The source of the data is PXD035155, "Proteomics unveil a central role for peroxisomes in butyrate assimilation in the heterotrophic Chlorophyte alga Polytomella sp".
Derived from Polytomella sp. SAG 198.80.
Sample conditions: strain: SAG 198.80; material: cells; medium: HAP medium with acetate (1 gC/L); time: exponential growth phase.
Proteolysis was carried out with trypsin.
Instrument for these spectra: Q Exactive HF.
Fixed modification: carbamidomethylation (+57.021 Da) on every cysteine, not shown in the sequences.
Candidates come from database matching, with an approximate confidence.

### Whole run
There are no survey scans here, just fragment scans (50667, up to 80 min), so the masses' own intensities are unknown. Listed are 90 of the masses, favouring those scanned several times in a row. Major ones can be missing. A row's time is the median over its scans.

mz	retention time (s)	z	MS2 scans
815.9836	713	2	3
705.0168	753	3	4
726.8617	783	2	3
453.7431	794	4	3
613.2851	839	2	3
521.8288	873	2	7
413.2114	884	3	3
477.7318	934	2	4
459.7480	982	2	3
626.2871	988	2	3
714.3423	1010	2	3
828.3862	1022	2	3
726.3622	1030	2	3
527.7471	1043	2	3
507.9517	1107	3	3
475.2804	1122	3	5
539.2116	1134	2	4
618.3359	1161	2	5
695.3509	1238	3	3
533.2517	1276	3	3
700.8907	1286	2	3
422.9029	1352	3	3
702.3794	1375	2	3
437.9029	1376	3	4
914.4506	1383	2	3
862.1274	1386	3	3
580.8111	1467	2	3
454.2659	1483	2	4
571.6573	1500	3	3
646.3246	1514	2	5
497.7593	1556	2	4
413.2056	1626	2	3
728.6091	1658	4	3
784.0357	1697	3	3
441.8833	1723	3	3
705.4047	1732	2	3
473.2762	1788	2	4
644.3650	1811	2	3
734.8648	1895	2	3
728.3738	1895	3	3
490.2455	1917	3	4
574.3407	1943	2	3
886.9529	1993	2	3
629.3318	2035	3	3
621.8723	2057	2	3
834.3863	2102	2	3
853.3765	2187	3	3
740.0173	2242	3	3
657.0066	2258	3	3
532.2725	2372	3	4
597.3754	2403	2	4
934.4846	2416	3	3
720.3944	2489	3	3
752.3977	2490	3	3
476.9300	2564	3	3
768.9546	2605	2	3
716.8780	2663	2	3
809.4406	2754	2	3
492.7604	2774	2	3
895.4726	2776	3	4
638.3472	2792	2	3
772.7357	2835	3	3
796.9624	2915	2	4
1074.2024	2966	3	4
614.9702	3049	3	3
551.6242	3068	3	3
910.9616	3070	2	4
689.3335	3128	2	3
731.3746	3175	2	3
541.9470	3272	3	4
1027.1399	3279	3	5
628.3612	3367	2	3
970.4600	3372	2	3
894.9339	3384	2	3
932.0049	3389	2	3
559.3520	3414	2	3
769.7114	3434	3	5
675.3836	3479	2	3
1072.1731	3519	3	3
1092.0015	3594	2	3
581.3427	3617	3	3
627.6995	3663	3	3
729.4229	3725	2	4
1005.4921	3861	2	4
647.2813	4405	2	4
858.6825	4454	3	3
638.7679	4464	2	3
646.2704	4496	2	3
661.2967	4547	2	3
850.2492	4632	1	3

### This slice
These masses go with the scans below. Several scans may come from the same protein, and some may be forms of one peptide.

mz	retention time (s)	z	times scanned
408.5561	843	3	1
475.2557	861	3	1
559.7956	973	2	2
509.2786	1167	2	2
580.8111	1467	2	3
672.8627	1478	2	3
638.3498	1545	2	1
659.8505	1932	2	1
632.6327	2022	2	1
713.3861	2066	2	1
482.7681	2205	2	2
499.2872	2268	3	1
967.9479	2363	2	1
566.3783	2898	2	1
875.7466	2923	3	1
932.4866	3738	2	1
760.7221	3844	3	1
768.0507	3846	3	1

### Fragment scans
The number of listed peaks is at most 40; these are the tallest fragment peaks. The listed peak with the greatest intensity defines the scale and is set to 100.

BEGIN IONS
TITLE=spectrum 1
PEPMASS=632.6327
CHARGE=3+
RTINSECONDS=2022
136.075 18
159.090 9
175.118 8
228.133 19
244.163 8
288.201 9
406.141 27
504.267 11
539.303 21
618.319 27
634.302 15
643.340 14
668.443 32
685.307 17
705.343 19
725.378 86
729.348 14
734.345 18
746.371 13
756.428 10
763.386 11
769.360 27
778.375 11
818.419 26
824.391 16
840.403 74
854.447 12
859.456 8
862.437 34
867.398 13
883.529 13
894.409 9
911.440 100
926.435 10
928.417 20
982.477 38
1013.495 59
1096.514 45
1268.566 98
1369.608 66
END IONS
Leading candidate: VGAIWTGDNAADWNHLR - 90%
From: Glucosidase II subunit alpha (PPAR00522_LOCUS7393, A0A7S0UX36, Polytomella parva)
Labelled peaks:
| m/z | ion |
|---|---|
| 159.090 | Imm-W |
| 175.118 | y1 |
| 228.133 | b3 |
| 288.201 | y2 |
| 539.303 | y4 |
| 685.307 | y12^2 |
| 725.378 | y5 |
| 840.403 | y6 |
| 894.409 | y7-17 |
| 911.440 | y7 |
| 982.477 | y8 |
| 1096.514 | y9 |
| 1268.566 | y11 |
| 1369.608 | y12 |

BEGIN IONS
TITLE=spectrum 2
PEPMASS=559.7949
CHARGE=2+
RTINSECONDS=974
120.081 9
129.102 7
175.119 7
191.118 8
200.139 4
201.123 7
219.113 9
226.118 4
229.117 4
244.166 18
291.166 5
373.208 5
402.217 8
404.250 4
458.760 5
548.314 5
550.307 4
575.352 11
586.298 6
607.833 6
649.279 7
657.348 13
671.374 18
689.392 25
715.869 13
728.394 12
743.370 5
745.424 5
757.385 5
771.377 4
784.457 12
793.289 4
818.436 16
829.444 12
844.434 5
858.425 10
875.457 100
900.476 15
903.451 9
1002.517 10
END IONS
Leading candidate: FAATAANLDPK - 99%
From: Glucosidase II subunit alpha (PPAR00522_LOCUS7393, A0A7S0UX36, Polytomella parva)
Labelled peaks:
| m/z | ion |
|---|---|
| 120.081 | Imm-F |
| 129.102 | y1-18 |
| 191.118 | a2 |
| 219.113 | b2 |
| 244.166 | y2 |
| 728.394 | y7 |
| 743.370 | b8-17 |
| 829.444 | y8 |
| 900.476 | y9 |

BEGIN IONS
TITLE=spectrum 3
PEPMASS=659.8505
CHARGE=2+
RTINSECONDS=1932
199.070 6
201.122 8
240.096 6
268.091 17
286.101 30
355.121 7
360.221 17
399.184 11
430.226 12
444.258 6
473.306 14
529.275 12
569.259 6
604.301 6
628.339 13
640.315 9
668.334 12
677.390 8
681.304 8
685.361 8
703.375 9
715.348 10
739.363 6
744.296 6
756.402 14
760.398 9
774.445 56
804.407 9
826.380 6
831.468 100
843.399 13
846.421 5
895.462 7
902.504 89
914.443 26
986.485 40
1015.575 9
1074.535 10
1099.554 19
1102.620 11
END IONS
Leading candidate: DTSLAGPGFINVK - 99%
From: arginine--tRNA ligase (PPAR00522_LOCUS6574, A0A6U0UU46, Polytomella parva)
Labelled peaks:
| m/z | ion |
|---|---|
| 199.070 | b2-18 |
| 201.122 | internal SL |
| 286.101 | b3-18 |
| 360.221 | y3 |
| 399.184 | b4-18 |
| 473.306 | y4 |
| 529.275 | internal PGFIN |
| 628.339 | internal PGFINV |
| 677.390 | y6 |
| 774.445 | y7 |
| 831.468 | y8 |
| 902.504 | y9 |
| 1102.620 | y11 |

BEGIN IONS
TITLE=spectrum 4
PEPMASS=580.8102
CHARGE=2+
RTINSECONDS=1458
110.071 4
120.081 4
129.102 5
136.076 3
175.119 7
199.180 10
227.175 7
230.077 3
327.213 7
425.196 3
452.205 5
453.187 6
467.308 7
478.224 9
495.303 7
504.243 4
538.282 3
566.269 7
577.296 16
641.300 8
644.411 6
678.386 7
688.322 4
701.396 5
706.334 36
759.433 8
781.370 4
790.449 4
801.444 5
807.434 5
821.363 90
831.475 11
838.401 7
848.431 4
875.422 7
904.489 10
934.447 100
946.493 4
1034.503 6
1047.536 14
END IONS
Leading candidate: LLIDEVSSER - 99%
From: Glucosidase II subunit alpha (PPAR00522_LOCUS7393, A0A7S0UX36, Polytomella parva)
Labelled peaks:
| m/z | ion |
|---|---|
| 175.119 | y1 |
| 199.180 | a2 |
| 227.175 | b2 |
| 478.224 | y4 |
| 577.296 | y5 |
| 688.322 | y6-18 |
| 706.334 | y6 |
| 821.363 | y7 |
| 934.447 | y8 |
| 1047.536 | y9 |

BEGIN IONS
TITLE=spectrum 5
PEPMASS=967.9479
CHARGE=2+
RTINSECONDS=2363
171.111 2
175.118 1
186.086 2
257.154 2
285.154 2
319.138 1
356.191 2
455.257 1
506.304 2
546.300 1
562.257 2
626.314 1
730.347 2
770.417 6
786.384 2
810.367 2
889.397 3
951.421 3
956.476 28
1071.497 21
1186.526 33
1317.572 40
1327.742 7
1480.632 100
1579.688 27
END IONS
Leading candidate: AVGQVYMDDGETYAFIR - 99%
From: Glucosidase II subunit alpha (PPAR00522_LOCUS7393, A0A7S0UX36, Polytomella parva)
Labelled peaks:
| m/z | ion |
|---|---|
| 171.111 | b2 |
| 175.118 | y1 |
| 186.086 | internal GQ |
| 285.154 | internal VGQ |
| 356.191 | b4 |
| 455.257 | b5 |
| 506.304 | y4 |
| 770.417 | y6 |
| 956.476 | y8 |
| 1071.497 | y9 |
| 1186.526 | y10 |
| 1317.572 | y11 |
| 1480.632 | y12 |
| 1579.688 | y13 |

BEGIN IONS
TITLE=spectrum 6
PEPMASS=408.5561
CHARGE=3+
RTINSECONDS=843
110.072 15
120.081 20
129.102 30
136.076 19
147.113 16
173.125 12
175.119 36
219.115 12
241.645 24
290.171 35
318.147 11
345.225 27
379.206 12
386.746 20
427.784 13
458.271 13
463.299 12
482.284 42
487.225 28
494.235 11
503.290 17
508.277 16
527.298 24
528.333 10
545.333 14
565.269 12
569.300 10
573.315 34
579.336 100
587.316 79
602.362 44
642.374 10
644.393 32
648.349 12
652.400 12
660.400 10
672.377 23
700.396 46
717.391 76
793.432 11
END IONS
Leading candidate: M[+15.9949]VAIVDPHVAR - 99%
From: Glucosidase II subunit alpha (PPAR00522_LOCUS7393, A0A7S0UX36, Polytomella parva)
Labelled peaks:
| m/z | ion |
|---|---|
| 110.072 | Imm-H |
| 175.119 | y1 |
| 219.115 | a2 |
| 241.645 | y4^2 |
| 290.171 | y5^2 |
| 318.147 | b3 |
| 345.225 | y3 |
| 482.284 | y4 |
| 579.336 | y5 |
| 793.432 | y7 |

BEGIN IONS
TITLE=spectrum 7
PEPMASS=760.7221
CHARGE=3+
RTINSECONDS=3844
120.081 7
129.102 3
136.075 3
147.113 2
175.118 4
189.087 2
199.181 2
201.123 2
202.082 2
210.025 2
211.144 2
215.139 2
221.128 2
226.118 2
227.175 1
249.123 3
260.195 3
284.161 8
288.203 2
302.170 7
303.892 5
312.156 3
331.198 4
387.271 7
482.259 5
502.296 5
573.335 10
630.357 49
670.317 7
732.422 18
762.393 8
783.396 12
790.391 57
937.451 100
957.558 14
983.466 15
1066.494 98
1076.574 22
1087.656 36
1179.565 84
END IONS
Leading candidate: STILGDTISNVLEFCGADVLR - 99%
From: arginine--tRNA ligase (PPAR00522_LOCUS6574, A0A6U0UU46, Polytomella parva)
Labelled peaks:
| m/z | ion |
|---|---|
| 120.081 | Imm-F |
| 175.118 | y1 |
| 189.087 | b2 |
| 199.181 | internal IL-28 |
| 201.123 | internal IS |
| 202.082 | internal SN |
| 215.139 | internal TI |
| 227.175 | internal IL |
| 284.161 | b3-18 |
| 288.203 | y2 |
| 302.170 | b3 |
| 387.271 | y3 |
| 502.296 | y4 |
| 573.335 | y5 |
| 630.357 | y6 |
| 790.391 | y7 |
| 937.451 | y8 |
| 1066.494 | y9 |

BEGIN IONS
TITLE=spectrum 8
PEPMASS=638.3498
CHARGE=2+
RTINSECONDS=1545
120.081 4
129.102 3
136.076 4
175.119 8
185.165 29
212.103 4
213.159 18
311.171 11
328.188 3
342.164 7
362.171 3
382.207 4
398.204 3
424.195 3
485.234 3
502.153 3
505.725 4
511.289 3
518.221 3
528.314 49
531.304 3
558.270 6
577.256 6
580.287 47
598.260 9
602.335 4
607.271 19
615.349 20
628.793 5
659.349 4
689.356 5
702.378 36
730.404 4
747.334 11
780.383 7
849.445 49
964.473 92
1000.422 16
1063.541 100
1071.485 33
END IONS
Leading candidate: VIVDFSSPNVAK - 99%
From: arginine--tRNA ligase (PPAR00522_LOCUS6574, A0A6U0UU46, Polytomella parva)
Labelled peaks:
| m/z | ion |
|---|---|
| 120.081 | Imm-F |
| 129.102 | y1-18 |
| 185.165 | a2 |
| 212.103 | internal PN |
| 213.159 | b2 |
| 311.171 | internal PNV |
| 328.188 | internal IVD |
| 362.171 | internal VDF |
| 382.207 | internal PNVA |
| 398.204 | internal SPNV |
| 511.289 | y5-17 |
| 528.314 | y5 |
| 615.349 | y6 |
| 702.378 | y7 |
| 849.445 | y8 |
| 964.473 | y9 |
| 1063.541 | y10 |

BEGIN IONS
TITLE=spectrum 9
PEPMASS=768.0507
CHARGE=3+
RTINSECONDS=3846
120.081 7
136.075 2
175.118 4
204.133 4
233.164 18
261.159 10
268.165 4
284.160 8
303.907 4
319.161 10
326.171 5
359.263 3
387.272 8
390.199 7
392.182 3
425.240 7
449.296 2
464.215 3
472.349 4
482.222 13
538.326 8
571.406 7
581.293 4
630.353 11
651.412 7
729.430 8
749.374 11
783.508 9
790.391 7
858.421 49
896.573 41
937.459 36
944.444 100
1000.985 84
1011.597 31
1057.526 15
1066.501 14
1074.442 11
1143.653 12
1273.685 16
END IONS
Leading candidate: STILGDTISNVLEFCGADVLR with a sodium ion in place of a proton (+21.982 Da); the site is not settled - 40%
From: arginine--tRNA ligase (PPAR00522_LOCUS6574, A0A6U0UU46, Polytomella parva), if the peptide is right
Labelled peaks:
| m/z | ion |
|---|---|
| 120.081 | Imm-F |
| 175.118 | y1 |
| 284.160 | b3-18 |
| 387.272 | y3 |
| 630.353 | y6 |
| 790.391 | y7 |
| 858.421 | y15^2 |
| 937.459 | y8 |
| 944.444 | y17^2 |
| 1000.985 | y18^2 |
| 1057.526 | y19^2 |

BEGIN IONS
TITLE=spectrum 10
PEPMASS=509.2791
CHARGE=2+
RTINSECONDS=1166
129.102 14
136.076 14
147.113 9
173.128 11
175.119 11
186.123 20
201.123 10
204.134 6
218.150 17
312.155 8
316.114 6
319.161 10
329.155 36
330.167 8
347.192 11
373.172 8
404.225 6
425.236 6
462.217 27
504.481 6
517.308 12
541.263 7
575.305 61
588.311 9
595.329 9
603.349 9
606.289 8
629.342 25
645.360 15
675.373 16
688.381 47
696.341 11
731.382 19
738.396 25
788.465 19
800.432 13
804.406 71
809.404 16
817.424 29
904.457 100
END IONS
Leading candidate: LSELLDEAK - 99%
From: arginine--tRNA ligase (PPAR00522_LOCUS6574, A0A6U0UU46, Polytomella parva)
Labelled peaks:
| m/z | ion |
|---|---|
| 129.102 | y1-18 |
| 147.113 | y1 |
| 173.128 | a2 |
| 201.123 | b2 |
| 218.150 | y2 |
| 312.155 | b3-18 |
| 316.114 | internal DEA |
| 330.167 | b3 |
| 347.192 | y3 |
| 425.236 | b4-18 |
| 462.217 | y4 |
| 575.305 | y5 |
| 688.381 | y6 |
| 817.424 | y7 |
| 904.457 | y8 |

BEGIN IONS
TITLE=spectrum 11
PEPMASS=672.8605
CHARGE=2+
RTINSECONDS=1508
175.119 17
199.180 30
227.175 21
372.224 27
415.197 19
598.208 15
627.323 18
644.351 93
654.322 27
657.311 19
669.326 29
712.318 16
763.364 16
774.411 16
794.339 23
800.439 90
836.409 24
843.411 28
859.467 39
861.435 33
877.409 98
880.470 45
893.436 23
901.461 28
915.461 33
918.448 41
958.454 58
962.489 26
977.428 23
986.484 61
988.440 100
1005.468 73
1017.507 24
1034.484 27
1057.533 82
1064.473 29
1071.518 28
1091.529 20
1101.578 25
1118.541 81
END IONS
Leading candidate: SRIEEVEDLVR - 65%
From: Uncharacterized protein (PPAR00522_LOCUS12397, A0A7S0V0L7, Polytomella parva), if the peptide is right
Labelled peaks:
| m/z | ion |
|---|---|
| 175.119 | y1 |
| 843.411 | b7 |
| 859.467 | y7 |
| 958.454 | b8 |
| 1071.518 | b9 |
| 1101.578 | y9 |

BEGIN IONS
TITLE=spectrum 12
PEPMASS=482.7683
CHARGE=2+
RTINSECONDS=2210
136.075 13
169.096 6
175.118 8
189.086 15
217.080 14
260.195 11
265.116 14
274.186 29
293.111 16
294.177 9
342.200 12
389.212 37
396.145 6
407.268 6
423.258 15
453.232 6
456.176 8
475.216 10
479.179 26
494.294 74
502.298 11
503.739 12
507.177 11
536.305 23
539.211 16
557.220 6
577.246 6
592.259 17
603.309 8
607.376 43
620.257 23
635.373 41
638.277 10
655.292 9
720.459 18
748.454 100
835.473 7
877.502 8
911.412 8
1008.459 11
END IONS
Leading candidate: SELVELFK - 99%
From: arginine--tRNA ligase (PPAR00522_LOCUS6574, A0A6U0UU46, Polytomella parva)
Labelled peaks:
| m/z | ion |
|---|---|
| 189.086 | a2 |
| 217.080 | b2 |
| 294.177 | y2 |
| 342.200 | internal ELV |
| 407.268 | y3 |
| 536.305 | y4 |
| 635.373 | y5 |
| 748.454 | y6 |
| 877.502 | y7 |
Probably mixed in: EDLIAYLK, 2+, precursor 482.77. Ions: y2 260.195, y3 423.258, y4 494.294, y5 607.376, y6 720.459

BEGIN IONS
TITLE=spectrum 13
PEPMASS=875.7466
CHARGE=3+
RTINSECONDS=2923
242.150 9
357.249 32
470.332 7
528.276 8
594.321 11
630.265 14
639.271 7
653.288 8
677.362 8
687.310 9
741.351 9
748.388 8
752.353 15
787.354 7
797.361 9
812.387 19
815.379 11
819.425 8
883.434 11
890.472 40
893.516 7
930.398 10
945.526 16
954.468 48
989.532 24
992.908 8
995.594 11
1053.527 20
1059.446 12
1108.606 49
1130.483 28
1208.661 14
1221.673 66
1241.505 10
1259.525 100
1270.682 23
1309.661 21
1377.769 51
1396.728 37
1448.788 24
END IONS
Leading candidate: EDAKEEIDEAEIEAVAAAM[+15.9949]GYGAVK - 90%
From: arginine--tRNA ligase (PPAR00522_LOCUS6574, A0A6U0UU46, Polytomella parva)
Labelled peaks:
| m/z | ion |
|---|---|
| 242.150 | internal AVA |
| 594.321 | y6 |
| 630.265 | b11^2 |
| 677.362 | y7-64 |
| 741.351 | y7 |
| 748.388 | y15^2 |
| 797.361 | b7-18 |
| 812.387 | y8 |
| 815.379 | b7 |
| 883.434 | y9 |
| 890.472 | y10-64 |
| 930.398 | b8 |
| 954.468 | y10 |
| 989.532 | y11-64 |
| 1053.527 | y11 |
| 1059.446 | b9 |
| 1130.483 | b10 |
| 1241.505 | b11-18 |
| 1259.525 | b11 |
Probably mixed in: TAQAGVIYFNDVIPLK, 2+, precursor 874.98. Ions: y3 357.249, y4 470.332, b6 528.276, y9 1108.606, y12 1377.769

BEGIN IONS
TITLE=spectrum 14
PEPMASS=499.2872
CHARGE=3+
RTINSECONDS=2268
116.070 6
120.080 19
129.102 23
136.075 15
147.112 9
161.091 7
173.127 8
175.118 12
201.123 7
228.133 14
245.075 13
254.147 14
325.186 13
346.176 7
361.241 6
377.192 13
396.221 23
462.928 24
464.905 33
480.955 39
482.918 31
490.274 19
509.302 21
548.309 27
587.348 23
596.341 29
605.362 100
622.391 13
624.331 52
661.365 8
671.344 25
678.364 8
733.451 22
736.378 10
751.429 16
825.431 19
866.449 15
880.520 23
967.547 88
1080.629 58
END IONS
Leading candidate: STVQISFKPFTLK - 99%
From: Glucosidase II subunit alpha (PPAR00522_LOCUS7393, A0A7S0UX36, Polytomella parva)
Labelled peaks:
| m/z | ion |
|---|---|
| 120.080 | Imm-F |
| 129.102 | y1-18 |
| 147.112 | y1 |
| 161.091 | a2 |
| 173.127 | internal TV-28 |
| 201.123 | internal TV |
| 228.133 | internal VQ |
| 361.241 | y3 |
| 587.348 | y5-18 |
| 596.341 | y10-17^2 |
| 605.362 | y5 |
| 733.451 | y6 |
| 880.520 | y7 |
| 967.547 | y8 |
| 1080.629 | y9 |

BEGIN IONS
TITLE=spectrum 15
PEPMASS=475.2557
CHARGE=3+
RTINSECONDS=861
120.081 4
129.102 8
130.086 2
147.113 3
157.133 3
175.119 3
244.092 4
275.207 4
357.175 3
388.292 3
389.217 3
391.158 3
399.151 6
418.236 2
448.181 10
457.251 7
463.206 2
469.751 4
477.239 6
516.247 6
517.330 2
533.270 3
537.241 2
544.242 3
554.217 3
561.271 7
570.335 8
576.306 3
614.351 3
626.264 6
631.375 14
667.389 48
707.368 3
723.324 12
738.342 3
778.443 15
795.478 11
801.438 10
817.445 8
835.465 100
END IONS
Leading candidate: ALAETHDIALGNAK - 80%
From: arginine--tRNA ligase (PPAR00522_LOCUS6574, A0A6U0UU46, Polytomella parva), if the peptide is right
Labelled peaks:
| m/z | ion |
|---|---|
| 129.102 | y1-18 |
| 130.086 | y1-17 |
| 147.113 | y1 |
| 157.133 | a2 |
| 389.217 | y4 |
| 469.751 | y9^2 |
| 738.342 | b7 |
| 801.438 | y8 |

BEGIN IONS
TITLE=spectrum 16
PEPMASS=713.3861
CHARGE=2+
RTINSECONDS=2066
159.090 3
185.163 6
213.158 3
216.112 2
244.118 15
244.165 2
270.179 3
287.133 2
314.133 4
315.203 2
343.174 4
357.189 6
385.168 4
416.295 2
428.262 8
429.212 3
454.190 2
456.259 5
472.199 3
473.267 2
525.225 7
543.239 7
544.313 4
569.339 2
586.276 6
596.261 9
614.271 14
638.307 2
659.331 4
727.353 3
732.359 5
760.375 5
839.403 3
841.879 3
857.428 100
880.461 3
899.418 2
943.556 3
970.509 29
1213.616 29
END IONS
Leading candidate: LVGWLPTDASAAPK - 99%
From: arginine--tRNA ligase (PPAR00522_LOCUS6574, A0A6U0UU46, Polytomella parva)
Labelled peaks:
| m/z | ion |
|---|---|
| 159.090 | Imm-W |
| 185.163 | a2 |
| 213.158 | b2 |
| 244.165 | y2 |
| 270.179 | b3 |
| 314.133 | internal PTD |
| 315.203 | y3 |
| 343.174 | internal VGW |
| 357.189 | internal GWL |
| 385.168 | internal PTDA |
| 428.262 | a4 |
| 429.212 | y9^2 |
| 456.259 | b4 |
| 472.199 | internal PTDAS |
| 473.267 | y5 |
| 543.239 | internal PTDASA |
| 544.313 | y6 |
| 569.339 | b5 |
| 659.331 | y7 |
| 760.375 | y8 |
| 839.403 | y9-18 |
| 857.428 | y9 |
| 970.509 | y10 |
| 1213.616 | y12 |

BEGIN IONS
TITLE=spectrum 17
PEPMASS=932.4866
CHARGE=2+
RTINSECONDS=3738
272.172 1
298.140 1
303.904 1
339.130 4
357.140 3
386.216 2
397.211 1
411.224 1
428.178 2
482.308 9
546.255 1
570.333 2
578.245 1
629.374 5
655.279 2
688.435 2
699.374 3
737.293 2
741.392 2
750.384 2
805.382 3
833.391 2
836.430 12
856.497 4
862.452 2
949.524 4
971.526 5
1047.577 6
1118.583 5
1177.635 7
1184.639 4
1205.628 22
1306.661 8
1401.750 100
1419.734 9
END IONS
Leading candidate: FPEALEDLLHELAPNR - 99%
From: arginine--tRNA ligase (PPAR00522_LOCUS6574, A0A6U0UU46, Polytomella parva)
Labelled peaks:
| m/z | ion |
|---|---|
| 298.140 | internal PEA |
| 386.216 | y3 |
| 411.224 | internal PEAL |
| 570.333 | y5 |
| 699.374 | y6 |
| 836.430 | y7 |
| 949.524 | y8 |
| 1177.635 | y10 |
| 1306.661 | y11 |
| 1401.750 | y12-18 |
| 1419.734 | y12 |

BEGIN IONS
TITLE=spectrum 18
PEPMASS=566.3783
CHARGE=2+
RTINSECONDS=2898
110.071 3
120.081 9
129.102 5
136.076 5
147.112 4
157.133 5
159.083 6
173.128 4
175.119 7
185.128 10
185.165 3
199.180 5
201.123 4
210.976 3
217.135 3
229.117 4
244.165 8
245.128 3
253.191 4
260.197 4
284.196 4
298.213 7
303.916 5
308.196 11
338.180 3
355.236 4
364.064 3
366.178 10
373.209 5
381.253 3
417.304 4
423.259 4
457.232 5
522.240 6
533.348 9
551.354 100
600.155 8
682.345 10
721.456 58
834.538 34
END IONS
Leading candidate: IAILGLPPLPK - 95%
From: Glucosidase II subunit alpha (PPAR00522_LOCUS7393, A0A7S0UX36, Polytomella parva)
Labelled peaks:
| m/z | ion |
|---|---|
| 129.102 | y1-18 |
| 147.112 | y1 |
| 157.133 | a2 |
| 185.128 | b2 |
| 244.165 | y2 |
| 284.196 | internal ILG |
| 298.213 | b3 |
| 308.196 | internal LPP |
| 355.236 | internal AILG |
| 551.354 | y5 |
| 721.456 | y7 |
| 834.538 | y8 |

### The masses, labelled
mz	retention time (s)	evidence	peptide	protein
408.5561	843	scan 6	M[+15.9949]VAIVDPHVAR	Glucosidase II subunit alpha (A0A7S0UX36)
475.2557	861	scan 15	ALAETHDIALGNAK (uncertain)	arginine--tRNA ligase (A0A6U0UU46), if the peptide is right
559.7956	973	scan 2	FAATAANLDPK	Glucosidase II subunit alpha (A0A7S0UX36)
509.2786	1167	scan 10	LSELLDEAK	arginine--tRNA ligase (A0A6U0UU46)
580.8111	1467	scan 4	LLIDEVSSER	Glucosidase II subunit alpha (A0A7S0UX36)
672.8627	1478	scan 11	SRIEEVEDLVR (uncertain)	Uncharacterized protein (A0A7S0V0L7), if the peptide is right
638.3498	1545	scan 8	VIVDFSSPNVAK	arginine--tRNA ligase (A0A6U0UU46)
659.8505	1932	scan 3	DTSLAGPGFINVK	arginine--tRNA ligase (A0A6U0UU46)
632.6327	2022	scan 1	VGAIWTGDNAADWNHLR	Glucosidase II subunit alpha (A0A7S0UX36)
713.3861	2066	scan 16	LVGWLPTDASAAPK	arginine--tRNA ligase (A0A6U0UU46)
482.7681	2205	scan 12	SELVELFK	arginine--tRNA ligase (A0A6U0UU46)
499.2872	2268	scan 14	STVQISFKPFTLK	Glucosidase II subunit alpha (A0A7S0UX36)
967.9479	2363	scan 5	AVGQVYMDDGETYAFIR	Glucosidase II subunit alpha (A0A7S0UX36)
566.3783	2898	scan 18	IAILGLPPLPK	Glucosidase II subunit alpha (A0A7S0UX36)
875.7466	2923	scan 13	EDAKEEIDEAEIEAVAAAM[+15.9949]GYGAVK	arginine--tRNA ligase (A0A6U0UU46)
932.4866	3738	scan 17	FPEALEDLLHELAPNR	arginine--tRNA ligase (A0A6U0UU46)
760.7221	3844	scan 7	STILGDTISNVLEFCGADVLR	arginine--tRNA ligase (A0A6U0UU46)
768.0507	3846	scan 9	STILGDTISNVLEFCGADVLR with a sodium ion in place of a proton (+21.982 Da) (unlocalised) (only a guess)	arginine--tRNA ligase (A0A6U0UU46), if the peptide is right

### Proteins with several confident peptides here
- Scans 1, 2, 4, 5, 6, 14 and 18: 7 peptides of Glucosidase II subunit alpha (PPAR00522_LOCUS7393, A0A7S0UX36, Polytomella parva). These scans cover residues 94-103, 139-151, 410-420, 548-558, 581-597, 815-831 and 972-982 of its 1057 residues.
- Scans 3, 7, 8, 10, 12, 13, 16 and 17: 8 peptides of arginine--tRNA ligase (PPAR00522_LOCUS6574, A0A6U0UU46, Polytomella parva). These scans cover residues 11-18, 87-99, 132-143, 152-172, 362-375, 403-411, 423-447 and 521-536 of its 592 residues. Scans 9 and 15 may belong here too.